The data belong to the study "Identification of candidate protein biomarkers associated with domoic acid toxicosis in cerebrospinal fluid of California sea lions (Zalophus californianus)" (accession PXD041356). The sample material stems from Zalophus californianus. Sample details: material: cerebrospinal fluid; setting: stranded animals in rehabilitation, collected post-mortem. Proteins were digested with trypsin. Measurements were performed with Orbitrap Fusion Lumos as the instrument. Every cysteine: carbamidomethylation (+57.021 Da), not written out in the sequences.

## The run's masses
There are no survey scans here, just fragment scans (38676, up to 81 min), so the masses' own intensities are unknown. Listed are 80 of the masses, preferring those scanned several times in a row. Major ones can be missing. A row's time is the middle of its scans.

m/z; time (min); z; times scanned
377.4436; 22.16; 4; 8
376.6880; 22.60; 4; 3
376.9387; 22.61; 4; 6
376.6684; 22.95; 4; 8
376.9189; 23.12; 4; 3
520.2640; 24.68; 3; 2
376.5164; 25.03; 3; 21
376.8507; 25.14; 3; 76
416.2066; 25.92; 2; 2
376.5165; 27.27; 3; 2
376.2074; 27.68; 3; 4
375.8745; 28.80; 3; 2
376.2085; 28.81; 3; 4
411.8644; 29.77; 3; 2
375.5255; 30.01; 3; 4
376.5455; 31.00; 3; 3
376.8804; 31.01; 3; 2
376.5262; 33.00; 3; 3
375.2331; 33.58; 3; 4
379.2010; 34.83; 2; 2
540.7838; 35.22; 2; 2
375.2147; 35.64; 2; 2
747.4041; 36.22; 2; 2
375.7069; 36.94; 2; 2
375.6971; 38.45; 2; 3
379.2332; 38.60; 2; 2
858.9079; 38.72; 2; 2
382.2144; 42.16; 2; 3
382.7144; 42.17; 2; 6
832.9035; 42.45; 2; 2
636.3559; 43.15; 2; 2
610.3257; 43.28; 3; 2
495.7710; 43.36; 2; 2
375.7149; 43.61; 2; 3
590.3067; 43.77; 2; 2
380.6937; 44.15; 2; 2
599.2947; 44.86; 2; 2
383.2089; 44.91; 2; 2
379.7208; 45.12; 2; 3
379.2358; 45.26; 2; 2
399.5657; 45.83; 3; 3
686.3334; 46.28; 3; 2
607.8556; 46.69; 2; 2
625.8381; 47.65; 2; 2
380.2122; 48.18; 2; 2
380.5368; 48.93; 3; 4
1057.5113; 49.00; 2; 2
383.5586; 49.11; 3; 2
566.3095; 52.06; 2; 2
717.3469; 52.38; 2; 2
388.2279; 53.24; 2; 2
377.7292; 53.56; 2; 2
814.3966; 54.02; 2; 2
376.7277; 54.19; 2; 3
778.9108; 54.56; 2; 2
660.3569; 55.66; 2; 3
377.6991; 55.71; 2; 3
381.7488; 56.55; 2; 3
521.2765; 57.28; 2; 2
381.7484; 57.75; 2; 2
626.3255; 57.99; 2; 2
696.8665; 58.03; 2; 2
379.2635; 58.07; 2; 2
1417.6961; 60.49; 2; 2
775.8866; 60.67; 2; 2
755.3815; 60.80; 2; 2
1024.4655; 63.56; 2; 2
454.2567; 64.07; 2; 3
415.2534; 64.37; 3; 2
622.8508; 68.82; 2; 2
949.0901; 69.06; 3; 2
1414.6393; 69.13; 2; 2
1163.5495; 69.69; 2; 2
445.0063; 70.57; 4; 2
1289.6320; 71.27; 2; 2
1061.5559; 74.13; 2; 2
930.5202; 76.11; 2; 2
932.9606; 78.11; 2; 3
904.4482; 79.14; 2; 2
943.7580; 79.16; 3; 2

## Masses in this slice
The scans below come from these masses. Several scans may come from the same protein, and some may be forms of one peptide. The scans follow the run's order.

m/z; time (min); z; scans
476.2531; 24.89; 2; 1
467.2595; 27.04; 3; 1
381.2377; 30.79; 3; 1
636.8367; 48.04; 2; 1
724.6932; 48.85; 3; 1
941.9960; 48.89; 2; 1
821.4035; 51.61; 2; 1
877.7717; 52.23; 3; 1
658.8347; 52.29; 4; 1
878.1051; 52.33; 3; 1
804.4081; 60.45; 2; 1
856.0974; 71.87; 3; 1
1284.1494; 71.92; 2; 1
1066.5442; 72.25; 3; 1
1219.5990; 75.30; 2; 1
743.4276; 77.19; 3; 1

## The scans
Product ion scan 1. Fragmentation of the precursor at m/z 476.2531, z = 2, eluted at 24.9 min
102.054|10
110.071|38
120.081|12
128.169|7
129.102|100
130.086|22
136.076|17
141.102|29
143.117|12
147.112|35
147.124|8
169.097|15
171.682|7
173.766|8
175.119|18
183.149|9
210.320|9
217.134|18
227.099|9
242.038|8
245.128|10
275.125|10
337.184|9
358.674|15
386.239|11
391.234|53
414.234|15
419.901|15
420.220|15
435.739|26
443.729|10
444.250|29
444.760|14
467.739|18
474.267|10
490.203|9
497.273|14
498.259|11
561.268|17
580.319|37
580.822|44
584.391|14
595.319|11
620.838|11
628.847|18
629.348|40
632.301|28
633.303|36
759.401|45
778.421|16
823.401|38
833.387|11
Suggested sequence: KGEVM(+15.99)PFK
Conf.: 0.98
From: Calcium-transporting ATPase (ATP2B4, A0A6J2ED73)
Identified fragments: {"147.112": "y1", "391.234": "y3", "823.401": "y7", "414.234": "b4", "561.268": "b5", "129.102": "y1-18", "130.086": "y1-17", "474.267": "y4-64", "759.401": "y7-64", "169.097": "b2-17", "497.273": "b5-64", "386.239": "a4", "444.250": "precursor-64^2", "467.739": "precursor-17^2", "102.054": "immonium E", "120.081": "immonium F"}

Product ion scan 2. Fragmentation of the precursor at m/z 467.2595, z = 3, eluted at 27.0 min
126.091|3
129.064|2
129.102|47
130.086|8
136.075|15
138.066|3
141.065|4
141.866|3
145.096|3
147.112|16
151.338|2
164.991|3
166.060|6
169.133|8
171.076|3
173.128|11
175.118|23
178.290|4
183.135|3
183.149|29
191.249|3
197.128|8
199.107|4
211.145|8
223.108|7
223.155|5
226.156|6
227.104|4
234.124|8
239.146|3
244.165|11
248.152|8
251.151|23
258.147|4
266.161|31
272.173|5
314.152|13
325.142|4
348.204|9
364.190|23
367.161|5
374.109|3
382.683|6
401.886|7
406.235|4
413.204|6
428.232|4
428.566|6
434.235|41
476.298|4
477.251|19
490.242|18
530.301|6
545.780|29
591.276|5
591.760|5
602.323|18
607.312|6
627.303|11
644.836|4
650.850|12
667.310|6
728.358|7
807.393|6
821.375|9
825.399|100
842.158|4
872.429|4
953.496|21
Suggested sequence: VPLHKPTHWER
Conf.: 0.99
From: Protein FAM162A (FAM162A, A0A6J2CBV7)
Identified fragments: {"175.118": "y1", "490.242": "y3", "627.303": "y4", "314.152": "y4^2", "825.399": "y6", "413.204": "y6^2", "953.496": "y7", "477.251": "y7^2", "545.780": "y8^2", "364.190": "y8^3", "602.323": "y9^2", "401.886": "y9^3", "650.850": "y10^2", "434.235": "y10^3", "197.128": "b2", "807.393": "y6-18", "169.133": "a2", "348.204": "int(PLH)", "476.298": "int(PLHK)"}

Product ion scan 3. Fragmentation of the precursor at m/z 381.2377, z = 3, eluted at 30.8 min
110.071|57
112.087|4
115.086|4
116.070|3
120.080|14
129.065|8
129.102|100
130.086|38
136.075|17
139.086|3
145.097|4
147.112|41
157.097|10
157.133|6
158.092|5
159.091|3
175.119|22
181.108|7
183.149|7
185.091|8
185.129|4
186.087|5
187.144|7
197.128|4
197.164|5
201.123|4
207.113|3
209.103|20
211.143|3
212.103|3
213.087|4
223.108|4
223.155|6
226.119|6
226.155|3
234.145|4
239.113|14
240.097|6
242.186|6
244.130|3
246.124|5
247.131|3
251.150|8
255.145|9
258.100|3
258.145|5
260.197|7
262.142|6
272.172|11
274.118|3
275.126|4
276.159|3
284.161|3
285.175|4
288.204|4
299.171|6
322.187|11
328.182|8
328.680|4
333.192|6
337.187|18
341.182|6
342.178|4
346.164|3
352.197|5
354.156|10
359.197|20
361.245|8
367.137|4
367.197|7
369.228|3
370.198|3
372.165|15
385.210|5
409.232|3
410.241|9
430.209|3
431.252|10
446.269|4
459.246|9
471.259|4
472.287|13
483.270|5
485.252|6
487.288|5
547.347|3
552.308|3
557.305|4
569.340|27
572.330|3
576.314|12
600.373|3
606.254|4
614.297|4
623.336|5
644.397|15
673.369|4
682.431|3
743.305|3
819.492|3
Suggested sequence: QQIKPSVTIK
Conf.: 0.99
From: COMM domain-containing protein 2 (COMMD2, A0A6J2CNK2)
Identified fragments: {"147.112": "y1", "260.197": "y2", "361.245": "y3", "547.347": "y5", "644.397": "y6", "129.102": "y1-18", "130.086": "y1-17", "242.186": "y2-18", "239.113": "b2-18", "240.097": "b2-17", "352.197": "b3-18"}

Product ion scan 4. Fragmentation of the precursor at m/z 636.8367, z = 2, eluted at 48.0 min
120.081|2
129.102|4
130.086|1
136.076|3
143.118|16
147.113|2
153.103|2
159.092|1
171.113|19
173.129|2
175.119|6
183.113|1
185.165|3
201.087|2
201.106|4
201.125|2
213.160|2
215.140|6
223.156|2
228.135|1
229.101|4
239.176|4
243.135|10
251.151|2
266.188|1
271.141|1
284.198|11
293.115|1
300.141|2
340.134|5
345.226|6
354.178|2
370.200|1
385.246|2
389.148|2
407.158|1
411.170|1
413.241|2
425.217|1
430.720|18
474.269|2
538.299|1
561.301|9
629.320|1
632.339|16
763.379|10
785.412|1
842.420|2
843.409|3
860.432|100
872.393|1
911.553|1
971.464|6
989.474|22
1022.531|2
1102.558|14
Suggested sequence: AVIEPMASEGLR
Conf.: 0.99
From: Calcium-transporting ATPase (ATP2B4, A0A6J2ED73)
Identified fragments: {"175.119": "y1", "345.226": "y3", "474.269": "y4", "561.301": "y5", "632.339": "y6", "763.379": "y7", "860.432": "y8", "430.720": "y8^2", "989.474": "y9", "1102.558": "y10", "171.113": "b2", "284.198": "b3", "413.241": "b4", "842.420": "y8-18", "843.409": "y8-17", "971.464": "y9-18", "153.103": "b2-18", "266.188": "b3-18", "143.118": "a2", "385.246": "a4", "185.165": "int(VI-28)", "201.106": "int(PM-28)", "213.160": "int(VI)", "215.140": "int(IE-28)", "229.101": "int(PM)", "243.135": "int(IE)", "300.141": "int(PMA)"}

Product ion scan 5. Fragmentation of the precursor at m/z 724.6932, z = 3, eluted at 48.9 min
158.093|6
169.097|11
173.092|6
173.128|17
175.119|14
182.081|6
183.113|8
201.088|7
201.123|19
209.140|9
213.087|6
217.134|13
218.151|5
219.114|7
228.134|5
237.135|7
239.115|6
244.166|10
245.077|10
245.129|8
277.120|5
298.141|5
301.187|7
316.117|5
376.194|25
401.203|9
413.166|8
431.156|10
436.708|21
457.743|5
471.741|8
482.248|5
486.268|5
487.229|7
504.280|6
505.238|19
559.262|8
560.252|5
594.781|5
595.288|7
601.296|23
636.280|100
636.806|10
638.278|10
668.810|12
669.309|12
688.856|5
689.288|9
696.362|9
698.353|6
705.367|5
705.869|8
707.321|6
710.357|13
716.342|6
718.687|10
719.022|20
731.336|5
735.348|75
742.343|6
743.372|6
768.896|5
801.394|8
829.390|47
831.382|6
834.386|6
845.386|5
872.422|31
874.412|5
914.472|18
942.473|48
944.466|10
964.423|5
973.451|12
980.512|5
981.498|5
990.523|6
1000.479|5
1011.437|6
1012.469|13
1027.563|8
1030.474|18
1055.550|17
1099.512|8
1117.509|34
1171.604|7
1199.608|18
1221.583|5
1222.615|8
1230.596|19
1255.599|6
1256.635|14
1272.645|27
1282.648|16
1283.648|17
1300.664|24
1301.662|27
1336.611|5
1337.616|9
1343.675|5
Suggested sequence: SLERDPMLLSGTHVMEGSGR
Conf.: 0.99
From: Calcium-transporting ATPase (ATP2B4, A0A6J2ED73)
Identified fragments: {"175.119": "y1", "376.194": "y4", "505.238": "y5", "636.280": "y6", "735.348": "y7", "436.708": "y8^2", "973.451": "y9", "487.229": "y9^2", "1030.474": "y10", "1117.509": "y11", "559.262": "y11^2", "1230.596": "y12", "1343.675": "y13", "201.123": "b2", "486.268": "b4", "601.296": "b5", "698.353": "b6", "829.390": "b7", "942.473": "b8", "471.741": "b8^2", "1055.550": "b9", "1199.608": "b11", "1300.664": "b12", "768.896": "b14^2", "158.093": "y1-17", "1012.469": "y10-18", "183.113": "b2-18", "1282.648": "b12-18", "1283.648": "b12-17", "710.357": "b13-18^2", "173.128": "a2", "801.394": "a7", "1027.563": "a9", "718.687": "precursor-18^3", "719.022": "precursor-17^3", "209.140": "int(HV-28)", "213.087": "int(DP)", "237.135": "int(HV)", "239.115": "int(TH)", "1301.662": "b12 iso1"}

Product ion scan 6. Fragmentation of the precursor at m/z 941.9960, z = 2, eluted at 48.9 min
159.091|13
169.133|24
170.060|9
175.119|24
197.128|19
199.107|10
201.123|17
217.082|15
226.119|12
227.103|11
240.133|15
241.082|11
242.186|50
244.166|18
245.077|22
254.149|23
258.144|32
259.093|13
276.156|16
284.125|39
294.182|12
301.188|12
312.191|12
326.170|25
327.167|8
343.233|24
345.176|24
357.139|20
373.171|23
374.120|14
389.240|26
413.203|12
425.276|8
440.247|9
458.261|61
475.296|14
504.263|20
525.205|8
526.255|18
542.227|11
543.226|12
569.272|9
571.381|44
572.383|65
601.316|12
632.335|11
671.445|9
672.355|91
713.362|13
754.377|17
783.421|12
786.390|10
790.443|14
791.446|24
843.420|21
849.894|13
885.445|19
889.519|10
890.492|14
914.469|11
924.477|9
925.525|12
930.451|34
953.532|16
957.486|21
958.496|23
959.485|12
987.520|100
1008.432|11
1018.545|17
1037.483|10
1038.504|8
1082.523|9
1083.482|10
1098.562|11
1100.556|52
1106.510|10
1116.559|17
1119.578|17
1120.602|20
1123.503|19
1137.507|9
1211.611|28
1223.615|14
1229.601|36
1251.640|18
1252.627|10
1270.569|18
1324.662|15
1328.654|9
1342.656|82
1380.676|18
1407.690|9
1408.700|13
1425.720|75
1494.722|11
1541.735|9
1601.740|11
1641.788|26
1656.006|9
Suggested sequence: LKTDPVEGLSGNPADLEK
Conf.: 0.99
From: Calcium-transporting ATPase (ATP2B4, A0A6J2ED73)
Identified fragments: {"276.156": "y2", "389.240": "y3", "504.263": "y4", "672.355": "y6", "786.390": "y7", "843.420": "y8", "930.451": "y9", "1100.556": "y11", "1229.601": "y12", "1328.654": "y13", "1425.720": "y14", "713.362": "y14^2", "1641.788": "y16", "885.445": "y17^2", "242.186": "b2", "343.233": "b3", "458.261": "b4", "783.421": "b7", "953.532": "b9", "1211.611": "b12", "1494.722": "b15", "258.144": "y2-18", "1407.690": "y14-18", "1408.700": "y14-17", "440.247": "b4-18", "284.125": "int(PAD)", "326.170": "int(PVE)", "327.167": "int(KTD-18)", "345.176": "int(KTD)", "413.203": "int(TDPV)"}
Apparently also in the isolation window: DEEEEMTEVSLDATKR (2+, m/z 941.43): y1 175.119, b2 245.077, b3 374.120, y4 475.296, y7 790.443, y9 1018.545

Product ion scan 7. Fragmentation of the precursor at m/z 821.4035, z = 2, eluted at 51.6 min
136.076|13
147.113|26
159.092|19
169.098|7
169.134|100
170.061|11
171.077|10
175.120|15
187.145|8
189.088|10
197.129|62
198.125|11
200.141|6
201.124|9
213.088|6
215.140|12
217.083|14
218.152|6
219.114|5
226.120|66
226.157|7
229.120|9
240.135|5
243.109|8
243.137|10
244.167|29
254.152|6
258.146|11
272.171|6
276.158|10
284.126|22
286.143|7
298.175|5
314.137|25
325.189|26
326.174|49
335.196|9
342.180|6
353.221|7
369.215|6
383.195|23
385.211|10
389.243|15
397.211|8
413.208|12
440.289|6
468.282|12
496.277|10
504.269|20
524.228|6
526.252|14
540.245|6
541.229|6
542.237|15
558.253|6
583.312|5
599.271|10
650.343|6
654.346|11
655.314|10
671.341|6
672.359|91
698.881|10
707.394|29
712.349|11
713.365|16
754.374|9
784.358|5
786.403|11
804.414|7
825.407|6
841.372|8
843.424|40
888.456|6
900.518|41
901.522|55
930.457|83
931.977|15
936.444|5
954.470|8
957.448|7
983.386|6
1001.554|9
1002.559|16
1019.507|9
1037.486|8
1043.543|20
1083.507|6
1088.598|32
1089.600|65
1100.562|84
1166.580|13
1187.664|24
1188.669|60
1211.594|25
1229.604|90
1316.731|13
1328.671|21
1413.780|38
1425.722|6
Relative to scan 6, the neutral mass is about 241.18 Da lighter. Recurring here: scan 6's y7, y8, y9, y11, y12, y13, y14 and y14^2. Shifted by that mass: scan 6's b4 to 217.083 (b2 here), b9 to 712.349 (b7 here).
Suggested sequence: TDPVEGLSGNPADLEK
Conf.: 0.99
From: Calcium-transporting ATPase (ATP2B4, A0A6J2ED73)
Identified fragments: {"147.113": "y1", "276.158": "y2", "389.243": "y3", "504.269": "y4", "672.359": "y6", "786.403": "y7", "843.424": "y8", "930.457": "y9", "1043.543": "y10", "1100.562": "y11", "1229.604": "y12", "1328.671": "y13", "1425.722": "y14", "713.365": "y14^2", "217.083": "b2", "314.137": "b3", "413.208": "b4", "599.271": "b6", "712.349": "b7", "258.146": "y2-18", "654.346": "y6-18", "825.407": "y8-18", "1211.594": "y12-18", "189.088": "a2", "286.143": "a3", "385.211": "a4", "284.126": "int(PAD)", "326.174": "int(PVE)", "383.195": "int(PVEG)", "397.211": "int(PADL)", "496.277": "int(PVEGL)", "526.252": "int(PADLE)", "583.312": "int(PVEGLS)"}

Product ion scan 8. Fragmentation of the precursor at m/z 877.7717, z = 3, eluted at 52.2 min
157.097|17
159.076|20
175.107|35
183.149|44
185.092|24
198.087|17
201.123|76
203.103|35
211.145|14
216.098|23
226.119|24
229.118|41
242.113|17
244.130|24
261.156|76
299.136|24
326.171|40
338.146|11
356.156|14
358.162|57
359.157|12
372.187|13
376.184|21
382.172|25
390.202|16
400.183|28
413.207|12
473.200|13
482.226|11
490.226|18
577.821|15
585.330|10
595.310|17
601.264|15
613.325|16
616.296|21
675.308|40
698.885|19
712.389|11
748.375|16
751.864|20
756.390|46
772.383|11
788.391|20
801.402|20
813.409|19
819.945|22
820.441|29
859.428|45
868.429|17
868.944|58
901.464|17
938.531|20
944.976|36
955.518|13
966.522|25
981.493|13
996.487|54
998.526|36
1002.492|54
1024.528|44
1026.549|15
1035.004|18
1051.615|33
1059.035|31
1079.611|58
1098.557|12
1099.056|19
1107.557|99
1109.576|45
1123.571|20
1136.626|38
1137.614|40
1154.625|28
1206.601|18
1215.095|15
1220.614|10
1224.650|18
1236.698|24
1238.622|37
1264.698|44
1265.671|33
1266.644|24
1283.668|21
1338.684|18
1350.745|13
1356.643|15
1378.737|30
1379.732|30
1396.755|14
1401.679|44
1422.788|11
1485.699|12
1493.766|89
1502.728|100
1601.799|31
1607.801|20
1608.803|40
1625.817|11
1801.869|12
Suggested sequence: TTGGTPIDSSLVTYELHSRPEQDK
Conf.: 0.99
From: Dynactin subunit 2 (DCTN2, A0A6J2D278)
Identified fragments: {"390.202": "y3", "616.296": "y5", "859.428": "y7", "996.487": "y8", "1109.576": "y9", "1238.622": "y10", "1401.679": "y11", "1502.728": "y12", "751.864": "y12^2", "1601.799": "y13", "801.402": "y13^2", "901.464": "y15^2", "944.976": "y16^2", "1002.492": "y17^2", "1059.035": "y18^2", "1107.557": "y19^2", "1215.095": "y22^2", "203.103": "b2", "244.130": "y2-18", "372.187": "y3-18", "1220.614": "y10-18", "1485.699": "y12-17", "1098.557": "y19-18^2", "1099.056": "y19-17^2", "1206.601": "y22-17^2", "185.092": "b2-18", "242.113": "b3-18", "299.136": "b4-18", "400.183": "b5-18", "175.107": "a2", "198.087": "int(TGG-18)", "216.098": "int(TGG)", "326.171": "int(PID)", "413.207": "int(PIDS)", "613.325": "int(PIDSSL)"}
Apparently also in the isolation window: DLEIERPLLGQNDNK (2+, m/z 877.46): b2 229.118, y2 261.156, b3 358.162, y3 376.184, y4 490.226, y6 675.308, b6 756.390, y7 788.391, b8 966.522, y9 998.526, b9 1079.611, y10 1154.625, b11 1264.698, y11 1283.668, b12 1378.737, y12 1396.755, b13 1493.766, b14 1607.801

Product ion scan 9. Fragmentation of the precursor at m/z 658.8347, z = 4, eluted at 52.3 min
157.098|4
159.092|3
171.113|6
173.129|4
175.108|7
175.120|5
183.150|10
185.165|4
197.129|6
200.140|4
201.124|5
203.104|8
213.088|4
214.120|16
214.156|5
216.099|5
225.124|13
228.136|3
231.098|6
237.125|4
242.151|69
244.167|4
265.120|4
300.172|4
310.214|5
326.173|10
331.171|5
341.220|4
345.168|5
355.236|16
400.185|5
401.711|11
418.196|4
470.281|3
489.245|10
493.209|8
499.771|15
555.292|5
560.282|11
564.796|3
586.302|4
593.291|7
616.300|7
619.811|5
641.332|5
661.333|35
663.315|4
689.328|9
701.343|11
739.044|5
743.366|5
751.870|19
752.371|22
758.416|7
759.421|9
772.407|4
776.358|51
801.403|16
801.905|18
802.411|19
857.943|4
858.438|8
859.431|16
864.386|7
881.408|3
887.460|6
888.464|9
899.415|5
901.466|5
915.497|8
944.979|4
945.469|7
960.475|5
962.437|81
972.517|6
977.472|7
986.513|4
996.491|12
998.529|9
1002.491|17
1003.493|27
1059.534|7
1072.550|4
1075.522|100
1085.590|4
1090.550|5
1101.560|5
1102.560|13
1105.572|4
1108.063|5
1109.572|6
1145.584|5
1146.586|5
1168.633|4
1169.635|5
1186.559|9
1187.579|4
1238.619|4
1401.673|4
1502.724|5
Suggested sequence: TTGGTPIDSSLVTYELHSRPEQDK selected as M+1
Conf.: 0.90
From: Dynactin subunit 2 (DCTN2, A0A6J2D278)
Identified fragments: {"616.300": "y5", "772.407": "y6", "859.431": "y7", "996.491": "y8", "1109.572": "y9", "555.292": "y9^2", "1238.619": "y10", "619.811": "y10^2", "1401.673": "y11", "701.343": "y11^2", "1502.724": "y12", "751.870": "y12^2", "801.403": "y13^2", "857.943": "y14^2", "901.466": "y15^2", "944.979": "y16^2", "1002.491": "y17^2", "203.104": "b2", "418.196": "b5", "743.366": "b8", "400.185": "b5-18", "899.415": "b10-18", "175.108": "a2", "752.371": "y12^2 iso1", "801.905": "y13^2 iso1", "802.411": "y13^2 iso2", "858.438": "y14^2 iso1"}

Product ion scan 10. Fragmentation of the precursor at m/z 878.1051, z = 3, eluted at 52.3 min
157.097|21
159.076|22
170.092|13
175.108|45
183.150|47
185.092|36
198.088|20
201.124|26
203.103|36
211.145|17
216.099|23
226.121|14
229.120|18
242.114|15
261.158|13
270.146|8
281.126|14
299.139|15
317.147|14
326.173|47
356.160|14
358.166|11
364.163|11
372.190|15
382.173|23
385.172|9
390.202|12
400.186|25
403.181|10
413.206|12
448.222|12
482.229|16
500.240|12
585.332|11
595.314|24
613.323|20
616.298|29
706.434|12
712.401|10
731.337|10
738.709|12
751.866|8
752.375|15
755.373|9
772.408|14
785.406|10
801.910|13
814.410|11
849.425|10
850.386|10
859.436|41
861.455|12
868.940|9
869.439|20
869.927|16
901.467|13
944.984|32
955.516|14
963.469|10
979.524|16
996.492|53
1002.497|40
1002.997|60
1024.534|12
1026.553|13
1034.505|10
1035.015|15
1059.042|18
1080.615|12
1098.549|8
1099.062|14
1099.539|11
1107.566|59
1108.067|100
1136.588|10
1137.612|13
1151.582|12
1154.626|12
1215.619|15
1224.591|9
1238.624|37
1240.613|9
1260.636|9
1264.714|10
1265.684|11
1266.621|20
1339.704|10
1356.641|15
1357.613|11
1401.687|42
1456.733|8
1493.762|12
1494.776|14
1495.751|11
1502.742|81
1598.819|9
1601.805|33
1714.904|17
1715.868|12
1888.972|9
Suggested sequence: TTGGTPIDSSLVTYELHSRPEQDK selected as M+1
Conf.: 0.99
From: Dynactin subunit 2 (DCTN2, A0A6J2D278)
Identified fragments: {"390.202": "y3", "616.298": "y5", "772.408": "y6", "859.436": "y7", "996.492": "y8", "1238.624": "y10", "1401.687": "y11", "1502.742": "y12", "751.866": "y12^2", "1601.805": "y13", "1714.904": "y14", "901.467": "y15^2", "1888.972": "y16", "944.984": "y16^2", "1002.497": "y17^2", "1059.042": "y18^2", "1107.566": "y19^2", "203.103": "b2", "317.147": "b4", "372.190": "y3-18", "755.373": "y6-17", "849.425": "y14-17^2", "1098.549": "y19-18^2", "1099.062": "y19-17^2", "185.092": "b2-18", "242.114": "b3-18", "299.139": "b4-18", "400.186": "b5-18", "175.108": "a2", "159.076": "int(TG)", "183.150": "int(PI-28)", "198.088": "int(TGG-18)", "201.124": "int(SL)", "211.145": "int(PI)", "216.099": "int(TGG)", "229.120": "int(ID)", "326.173": "int(PID)", "413.206": "int(PIDS)", "500.240": "int(PIDSS)", "613.323": "int(PIDSSL)", "1002.997": "y17^2 iso1", "1108.067": "y19^2 iso1"}

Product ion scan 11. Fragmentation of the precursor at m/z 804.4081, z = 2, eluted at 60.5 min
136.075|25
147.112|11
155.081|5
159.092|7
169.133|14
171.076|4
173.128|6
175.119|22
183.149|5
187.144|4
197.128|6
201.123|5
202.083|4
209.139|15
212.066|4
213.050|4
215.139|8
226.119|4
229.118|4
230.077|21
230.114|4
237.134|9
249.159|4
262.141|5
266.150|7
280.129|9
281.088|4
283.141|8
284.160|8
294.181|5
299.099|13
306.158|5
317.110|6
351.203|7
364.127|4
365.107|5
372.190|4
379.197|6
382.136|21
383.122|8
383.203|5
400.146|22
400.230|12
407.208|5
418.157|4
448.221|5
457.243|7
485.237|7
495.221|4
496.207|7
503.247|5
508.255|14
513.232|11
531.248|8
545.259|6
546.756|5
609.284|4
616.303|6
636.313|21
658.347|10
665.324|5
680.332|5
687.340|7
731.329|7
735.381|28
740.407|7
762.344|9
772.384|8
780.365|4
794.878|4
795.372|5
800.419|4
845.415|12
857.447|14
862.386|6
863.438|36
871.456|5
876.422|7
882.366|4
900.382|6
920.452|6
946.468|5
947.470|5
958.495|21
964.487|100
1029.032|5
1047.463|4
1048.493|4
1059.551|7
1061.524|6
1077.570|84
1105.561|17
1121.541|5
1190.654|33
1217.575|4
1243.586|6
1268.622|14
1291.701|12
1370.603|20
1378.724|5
Suggested sequence: DNSTLLTQVQTTMR
Conf.: 0.99
From: Dynactin subunit 2 (DCTN2, A0A6J2D278)
Identified fragments: {"175.119": "y1", "306.158": "y2", "407.208": "y3", "508.255": "y4", "636.313": "y5", "735.381": "y6", "863.438": "y7", "964.487": "y8", "1077.570": "y9", "1190.654": "y10", "1291.701": "y11", "1378.724": "y12", "230.077": "b2", "317.110": "b3", "418.157": "b4", "946.468": "y8-18", "1059.551": "y9-18", "212.066": "b2-18", "213.050": "b2-17", "299.099": "b3-18", "400.146": "b4-18", "513.232": "b5-18", "202.083": "a2", "187.144": "int(TL-28)", "197.128": "int(TL-18)", "215.139": "int(TL)", "230.114": "int(TQ)", "457.243": "int(TQVQ)", "947.470": "y8-18 iso1"}

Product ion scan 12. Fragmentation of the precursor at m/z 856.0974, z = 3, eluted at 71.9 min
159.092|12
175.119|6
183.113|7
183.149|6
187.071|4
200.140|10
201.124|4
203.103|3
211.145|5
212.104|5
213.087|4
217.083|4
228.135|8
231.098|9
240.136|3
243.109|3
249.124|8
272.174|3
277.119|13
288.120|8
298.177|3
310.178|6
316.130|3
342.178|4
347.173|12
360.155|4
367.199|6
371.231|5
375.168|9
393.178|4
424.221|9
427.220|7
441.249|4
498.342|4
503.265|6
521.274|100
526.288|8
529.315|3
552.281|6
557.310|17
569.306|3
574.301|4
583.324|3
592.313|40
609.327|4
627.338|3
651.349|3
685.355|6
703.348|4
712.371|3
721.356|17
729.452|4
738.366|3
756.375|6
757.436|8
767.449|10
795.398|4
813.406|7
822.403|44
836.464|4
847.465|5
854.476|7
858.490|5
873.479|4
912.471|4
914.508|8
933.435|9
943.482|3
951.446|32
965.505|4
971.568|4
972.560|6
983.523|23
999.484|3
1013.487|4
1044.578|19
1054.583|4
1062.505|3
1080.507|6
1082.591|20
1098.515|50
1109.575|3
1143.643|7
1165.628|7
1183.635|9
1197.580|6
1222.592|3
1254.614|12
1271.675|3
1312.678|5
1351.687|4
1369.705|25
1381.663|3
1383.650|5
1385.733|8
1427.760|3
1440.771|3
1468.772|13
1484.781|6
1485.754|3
Suggested sequence: KLEWPLSEVTEGVFETEAPGGYK
Conf.: 0.99
From: Glyoxalase domain-containing protein 4 (GLOD4, A0A6J2FKN8)
Identified fragments: {"310.178": "y2", "367.199": "y3", "424.221": "y4", "521.274": "y5", "592.313": "y6", "721.356": "y7", "822.403": "y8", "951.446": "y9", "1098.515": "y10", "1197.580": "y11", "1254.614": "y12", "1383.650": "y13", "371.231": "b3", "557.310": "b4", "767.449": "b6", "854.476": "b7", "983.523": "b8", "1082.591": "b9", "1183.635": "b10", "1312.678": "b11", "1369.705": "b12", "685.355": "b12^2", "1468.772": "b13", "703.348": "y7-18", "933.435": "y9-18", "1080.507": "y10-18", "836.464": "b7-18", "965.505": "b8-18", "1165.628": "b10-18", "583.324": "b10-18^2", "1351.687": "b12-18", "529.315": "a4", "1440.771": "a13", "183.113": "int(LS-18)", "183.149": "int(PL-28)", "187.071": "int(EG)", "201.124": "int(LS)", "203.103": "int(TE-28)", "211.145": "int(PL)", "212.104": "int(PGG)", "213.087": "int(TE-18)", "217.083": "int(SE)", "231.098": "int(TE)", "249.124": "int(FE-28)", "277.119": "int(FE)", "288.120": "int(TEG)", "298.177": "int(PLS)", "316.130": "int(EW)", "375.168": "int(PGGY)", "427.220": "int(PLSE)", "526.288": "int(PLSEV)", "627.338": "int(PLSEVT)", "159.092": "immonium W"}

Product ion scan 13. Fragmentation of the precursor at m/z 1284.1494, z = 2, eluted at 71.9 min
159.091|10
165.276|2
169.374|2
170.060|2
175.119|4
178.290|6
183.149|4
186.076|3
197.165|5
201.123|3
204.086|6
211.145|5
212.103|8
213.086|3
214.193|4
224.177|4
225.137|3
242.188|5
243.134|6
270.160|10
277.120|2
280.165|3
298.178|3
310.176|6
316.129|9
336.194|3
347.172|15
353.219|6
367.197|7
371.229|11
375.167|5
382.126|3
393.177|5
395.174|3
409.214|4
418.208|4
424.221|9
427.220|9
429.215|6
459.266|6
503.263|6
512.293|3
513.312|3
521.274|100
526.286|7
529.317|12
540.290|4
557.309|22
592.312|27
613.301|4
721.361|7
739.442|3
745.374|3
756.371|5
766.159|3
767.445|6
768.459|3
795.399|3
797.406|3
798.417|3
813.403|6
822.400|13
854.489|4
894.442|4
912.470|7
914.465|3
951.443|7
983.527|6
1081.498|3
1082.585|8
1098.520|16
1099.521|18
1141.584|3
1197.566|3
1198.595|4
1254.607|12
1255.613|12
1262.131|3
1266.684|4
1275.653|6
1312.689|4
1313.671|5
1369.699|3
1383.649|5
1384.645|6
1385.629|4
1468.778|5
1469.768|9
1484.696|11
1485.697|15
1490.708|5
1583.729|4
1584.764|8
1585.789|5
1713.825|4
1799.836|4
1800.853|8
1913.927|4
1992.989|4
Suggested sequence: KLEWPLSEVTEGVFETEAPGGYK selected as M+1
Conf.: 0.99
From: Glyoxalase domain-containing protein 4 (GLOD4, A0A6J2FKN8)
Identified fragments: {"310.176": "y2", "367.197": "y3", "424.221": "y4", "521.274": "y5", "592.312": "y6", "721.361": "y7", "822.400": "y8", "951.443": "y9", "1098.520": "y10", "1197.566": "y11", "1254.607": "y12", "1383.649": "y13", "1484.696": "y14", "1799.836": "y17", "242.188": "b2", "371.229": "b3", "557.309": "b4", "767.445": "b6", "854.489": "b7", "983.527": "b8", "1082.585": "b9", "1312.689": "b11", "1369.699": "b12", "1468.778": "b13", "1081.498": "y10-17", "224.177": "b2-18", "353.219": "b3-18", "540.290": "b4-17", "914.465": "b16-18^2", "214.193": "a2", "529.317": "a4", "183.149": "int(PL-28)", "201.123": "int(LS)", "211.145": "int(PL)", "212.103": "int(PGG)", "243.134": "int(LE)", "277.120": "int(FE)", "280.165": "int(PLS-18)", "298.178": "int(PLS)", "316.129": "int(EW)", "375.167": "int(PGGY)", "427.220": "int(PLSE)", "429.215": "int(LEW)", "526.286": "int(PLSEV)", "159.091": "immonium W", "1099.521": "y10 iso1", "1255.613": "y12 iso1", "1384.645": "y13 iso1", "1485.697": "y14 iso1", "1800.853": "y17 iso1"}

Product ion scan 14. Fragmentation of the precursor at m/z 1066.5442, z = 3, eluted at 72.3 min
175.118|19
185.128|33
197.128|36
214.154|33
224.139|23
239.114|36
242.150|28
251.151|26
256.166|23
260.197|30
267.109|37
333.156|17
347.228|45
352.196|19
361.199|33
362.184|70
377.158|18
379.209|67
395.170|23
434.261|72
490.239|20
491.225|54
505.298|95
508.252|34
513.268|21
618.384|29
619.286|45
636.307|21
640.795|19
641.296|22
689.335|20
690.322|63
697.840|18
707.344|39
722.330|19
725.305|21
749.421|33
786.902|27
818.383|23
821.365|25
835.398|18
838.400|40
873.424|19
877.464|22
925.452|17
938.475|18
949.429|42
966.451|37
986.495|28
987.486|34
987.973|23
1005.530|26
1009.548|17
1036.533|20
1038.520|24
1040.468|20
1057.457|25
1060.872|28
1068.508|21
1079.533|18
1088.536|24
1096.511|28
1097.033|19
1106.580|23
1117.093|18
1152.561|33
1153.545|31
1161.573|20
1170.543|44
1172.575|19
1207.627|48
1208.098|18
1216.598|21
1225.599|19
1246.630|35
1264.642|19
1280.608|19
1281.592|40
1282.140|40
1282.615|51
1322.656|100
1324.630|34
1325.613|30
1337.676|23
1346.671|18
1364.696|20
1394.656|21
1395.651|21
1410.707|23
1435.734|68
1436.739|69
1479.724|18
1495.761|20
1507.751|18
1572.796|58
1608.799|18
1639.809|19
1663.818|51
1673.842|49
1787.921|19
Suggested sequence: QLHEQAMQFGQLLTHLDTTQQMIASSLK
Conf.: 0.99
From: Dynactin subunit 2 (DCTN2, A0A6J2D278)
Identified fragments: {"260.197": "y2", "347.228": "y3", "434.261": "y4", "505.298": "y5", "618.384": "y6", "749.421": "y7", "877.464": "y8", "1005.530": "y9", "1106.580": "y10", "1207.627": "y11", "1322.656": "y12", "1435.734": "y13", "1572.796": "y14", "786.902": "y14^2", "1673.842": "y15", "242.150": "b2", "379.209": "b3", "508.252": "b4", "636.307": "b5", "707.344": "b6", "838.400": "b7", "966.451": "b8", "1170.543": "b10", "938.475": "b16^2", "1097.033": "b19^2", "224.139": "b2-18", "361.199": "b3-18", "362.184": "b3-17", "490.239": "b4-18", "491.225": "b4-17", "619.286": "b5-17", "689.335": "b6-18", "690.322": "b6-17", "821.365": "b7-17", "949.429": "b8-17", "1280.608": "b11-18", "1281.592": "b11-17", "640.795": "b11-18^2", "641.296": "b11-17^2", "1394.656": "b12-17", "697.840": "b12-17^2", "1507.751": "b13-17", "1608.799": "b14-17", "873.424": "b15-17^2", "987.486": "b17-17^2", "1088.536": "b19-17^2", "1152.561": "b20-17^2", "1216.598": "b21-17^2", "214.154": "a2", "1060.872": "precursor-17^3", "185.128": "int(IA)", "239.114": "int(TH)", "251.151": "int(LH)", "267.109": "int(HE)", "333.156": "int(QFG)", "352.196": "int(LTH)", "1395.651": "b12-17 iso1", "1436.739": "y13 iso1"}

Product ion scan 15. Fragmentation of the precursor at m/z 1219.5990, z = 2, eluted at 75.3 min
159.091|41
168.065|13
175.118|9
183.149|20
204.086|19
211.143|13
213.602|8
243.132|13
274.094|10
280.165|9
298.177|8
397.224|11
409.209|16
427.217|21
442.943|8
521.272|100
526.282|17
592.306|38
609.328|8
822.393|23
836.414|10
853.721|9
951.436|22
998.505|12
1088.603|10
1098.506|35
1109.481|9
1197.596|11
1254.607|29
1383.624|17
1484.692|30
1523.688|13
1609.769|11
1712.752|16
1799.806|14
Relative to scan 12, this peptide measures about 128.09 Da lighter. Recurring here: that scan's y5, y6, y8, y9, y10, y11, y12 and y13.
Suggested sequence: LEWPLSEVTEGVFETEAPGGYK
Conf.: 0.99
From: Glyoxalase domain-containing protein 4 (GLOD4, A0A6J2FKN8)
Identified fragments: {"521.272": "y5", "592.306": "y6", "822.393": "y8", "951.436": "y9", "1098.506": "y10", "1197.596": "y11", "1254.607": "y12", "1383.624": "y13", "1484.692": "y14", "1799.806": "y17", "243.132": "b2", "183.149": "int(PL-28)", "211.143": "int(PL)", "397.224": "int(WPL)", "427.217": "int(PLSE)", "526.282": "int(PLSEV)", "159.091": "immonium W"}

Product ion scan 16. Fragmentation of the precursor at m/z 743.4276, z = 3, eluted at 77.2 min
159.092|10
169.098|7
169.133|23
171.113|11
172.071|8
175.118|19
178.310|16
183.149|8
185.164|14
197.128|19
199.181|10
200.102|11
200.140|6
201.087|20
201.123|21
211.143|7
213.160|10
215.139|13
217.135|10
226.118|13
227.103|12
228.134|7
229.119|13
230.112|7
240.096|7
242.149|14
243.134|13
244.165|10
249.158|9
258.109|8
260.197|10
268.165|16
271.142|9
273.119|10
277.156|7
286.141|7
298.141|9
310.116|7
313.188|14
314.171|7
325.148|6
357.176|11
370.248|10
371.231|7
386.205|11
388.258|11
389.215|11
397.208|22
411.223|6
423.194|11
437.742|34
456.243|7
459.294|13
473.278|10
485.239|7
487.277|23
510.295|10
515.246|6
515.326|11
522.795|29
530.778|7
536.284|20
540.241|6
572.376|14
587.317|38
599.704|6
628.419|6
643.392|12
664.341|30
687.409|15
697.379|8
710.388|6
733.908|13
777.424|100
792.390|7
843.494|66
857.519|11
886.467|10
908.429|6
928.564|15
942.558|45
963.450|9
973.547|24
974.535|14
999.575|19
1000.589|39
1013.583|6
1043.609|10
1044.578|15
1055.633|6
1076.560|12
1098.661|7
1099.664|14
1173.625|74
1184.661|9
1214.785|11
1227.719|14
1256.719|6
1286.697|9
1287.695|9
Suggested sequence: N(+0.98)GHIIQLPVAEIVVGDIAQIK
Conf.: 0.95
From: Calcium-transporting ATPase (ATP2B4, A0A6J2ED73)
Identified fragments: {"260.197": "y2", "388.258": "y3", "459.294": "y4", "572.376": "y5", "687.409": "y6", "843.494": "y8", "942.558": "y9", "1055.633": "y10", "310.116": "b3", "423.194": "b4", "536.284": "b5", "664.341": "b6", "777.424": "b7", "389.215": "b7^2", "437.742": "b8^2", "973.547": "b9", "487.277": "b9^2", "1044.578": "b10", "522.795": "b10^2", "1173.625": "b11", "587.317": "b11^2", "1286.697": "b12", "370.248": "y3-18", "371.231": "y3-17", "169.133": "int(PV-28)", "171.113": "int(VA)", "183.149": "int(LP-28)", "185.164": "int(IV-28)", "197.128": "int(PV)", "200.102": "int(AQ)", "201.087": "int(AE)", "201.123": "int(DI-28)", "211.143": "int(LP)", "213.160": "int(IV)", "215.139": "int(EI-28)", "229.119": "int(DI)", "242.149": "int(IQ)", "243.134": "int(EI)", "268.165": "int(PVA)", "286.141": "int(GDI)", "313.188": "int(IAQ)", "314.171": "int(AEI)", "357.176": "int(GDIA)", "397.208": "int(PVAE)", "510.295": "int(PVAEI)", "1287.695": "b12 iso1"}

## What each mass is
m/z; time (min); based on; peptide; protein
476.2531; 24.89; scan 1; KGEVM(+15.99)PFK; ATP2B4
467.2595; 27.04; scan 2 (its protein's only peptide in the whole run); VPLHKPTHWER; FAM162A (rests on one peptide)
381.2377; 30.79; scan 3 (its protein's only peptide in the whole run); QQIKPSVTIK; COMMD2 (rests on one peptide)
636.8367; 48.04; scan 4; AVIEPMASEGLR; ATP2B4
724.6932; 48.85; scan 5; SLERDPMLLSGTHVMEGSGR; ATP2B4
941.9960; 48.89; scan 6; LKTDPVEGLSGNPADLEK; ATP2B4
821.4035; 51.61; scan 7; TDPVEGLSGNPADLEK; ATP2B4
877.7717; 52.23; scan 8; TTGGTPIDSSLVTYELHSRPEQDK; DCTN2
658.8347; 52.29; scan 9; TTGGTPIDSSLVTYELHSRPEQDK selected as M+1; DCTN2
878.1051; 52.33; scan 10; TTGGTPIDSSLVTYELHSRPEQDK selected as M+1; DCTN2
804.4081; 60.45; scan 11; DNSTLLTQVQTTMR; DCTN2
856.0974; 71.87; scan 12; KLEWPLSEVTEGVFETEAPGGYK; GLOD4
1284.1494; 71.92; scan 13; KLEWPLSEVTEGVFETEAPGGYK selected as M+1; GLOD4
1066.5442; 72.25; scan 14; QLHEQAMQFGQLLTHLDTTQQMIASSLK; DCTN2
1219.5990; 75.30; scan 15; LEWPLSEVTEGVFETEAPGGYK; GLOD4
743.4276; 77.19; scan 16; N(+0.98)GHIIQLPVAEIVVGDIAQIK; ATP2B4

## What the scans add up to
- Scans 1, 4, 5, 6, 7 and 16: 6 peptides of Calcium-transporting ATPase (ATP2B4, A0A6J2ED73). These scans cover residues 58-75, 195-215, 249-268, 608-615 and 625-636 of its 1242 residues.
- Scans 8, 9, 10, 11 and 14: 3 peptides of Dynactin subunit 2 (DCTN2, A0A6J2D278). These scans cover residues 198-221 and 342-383 of its 405 residues.
- Scans 12, 13 and 15: 2 peptides of Glyoxalase domain-containing protein 4 (GLOD4, A0A6J2FKN8). These scans cover residues 102-124 of its 298 residues.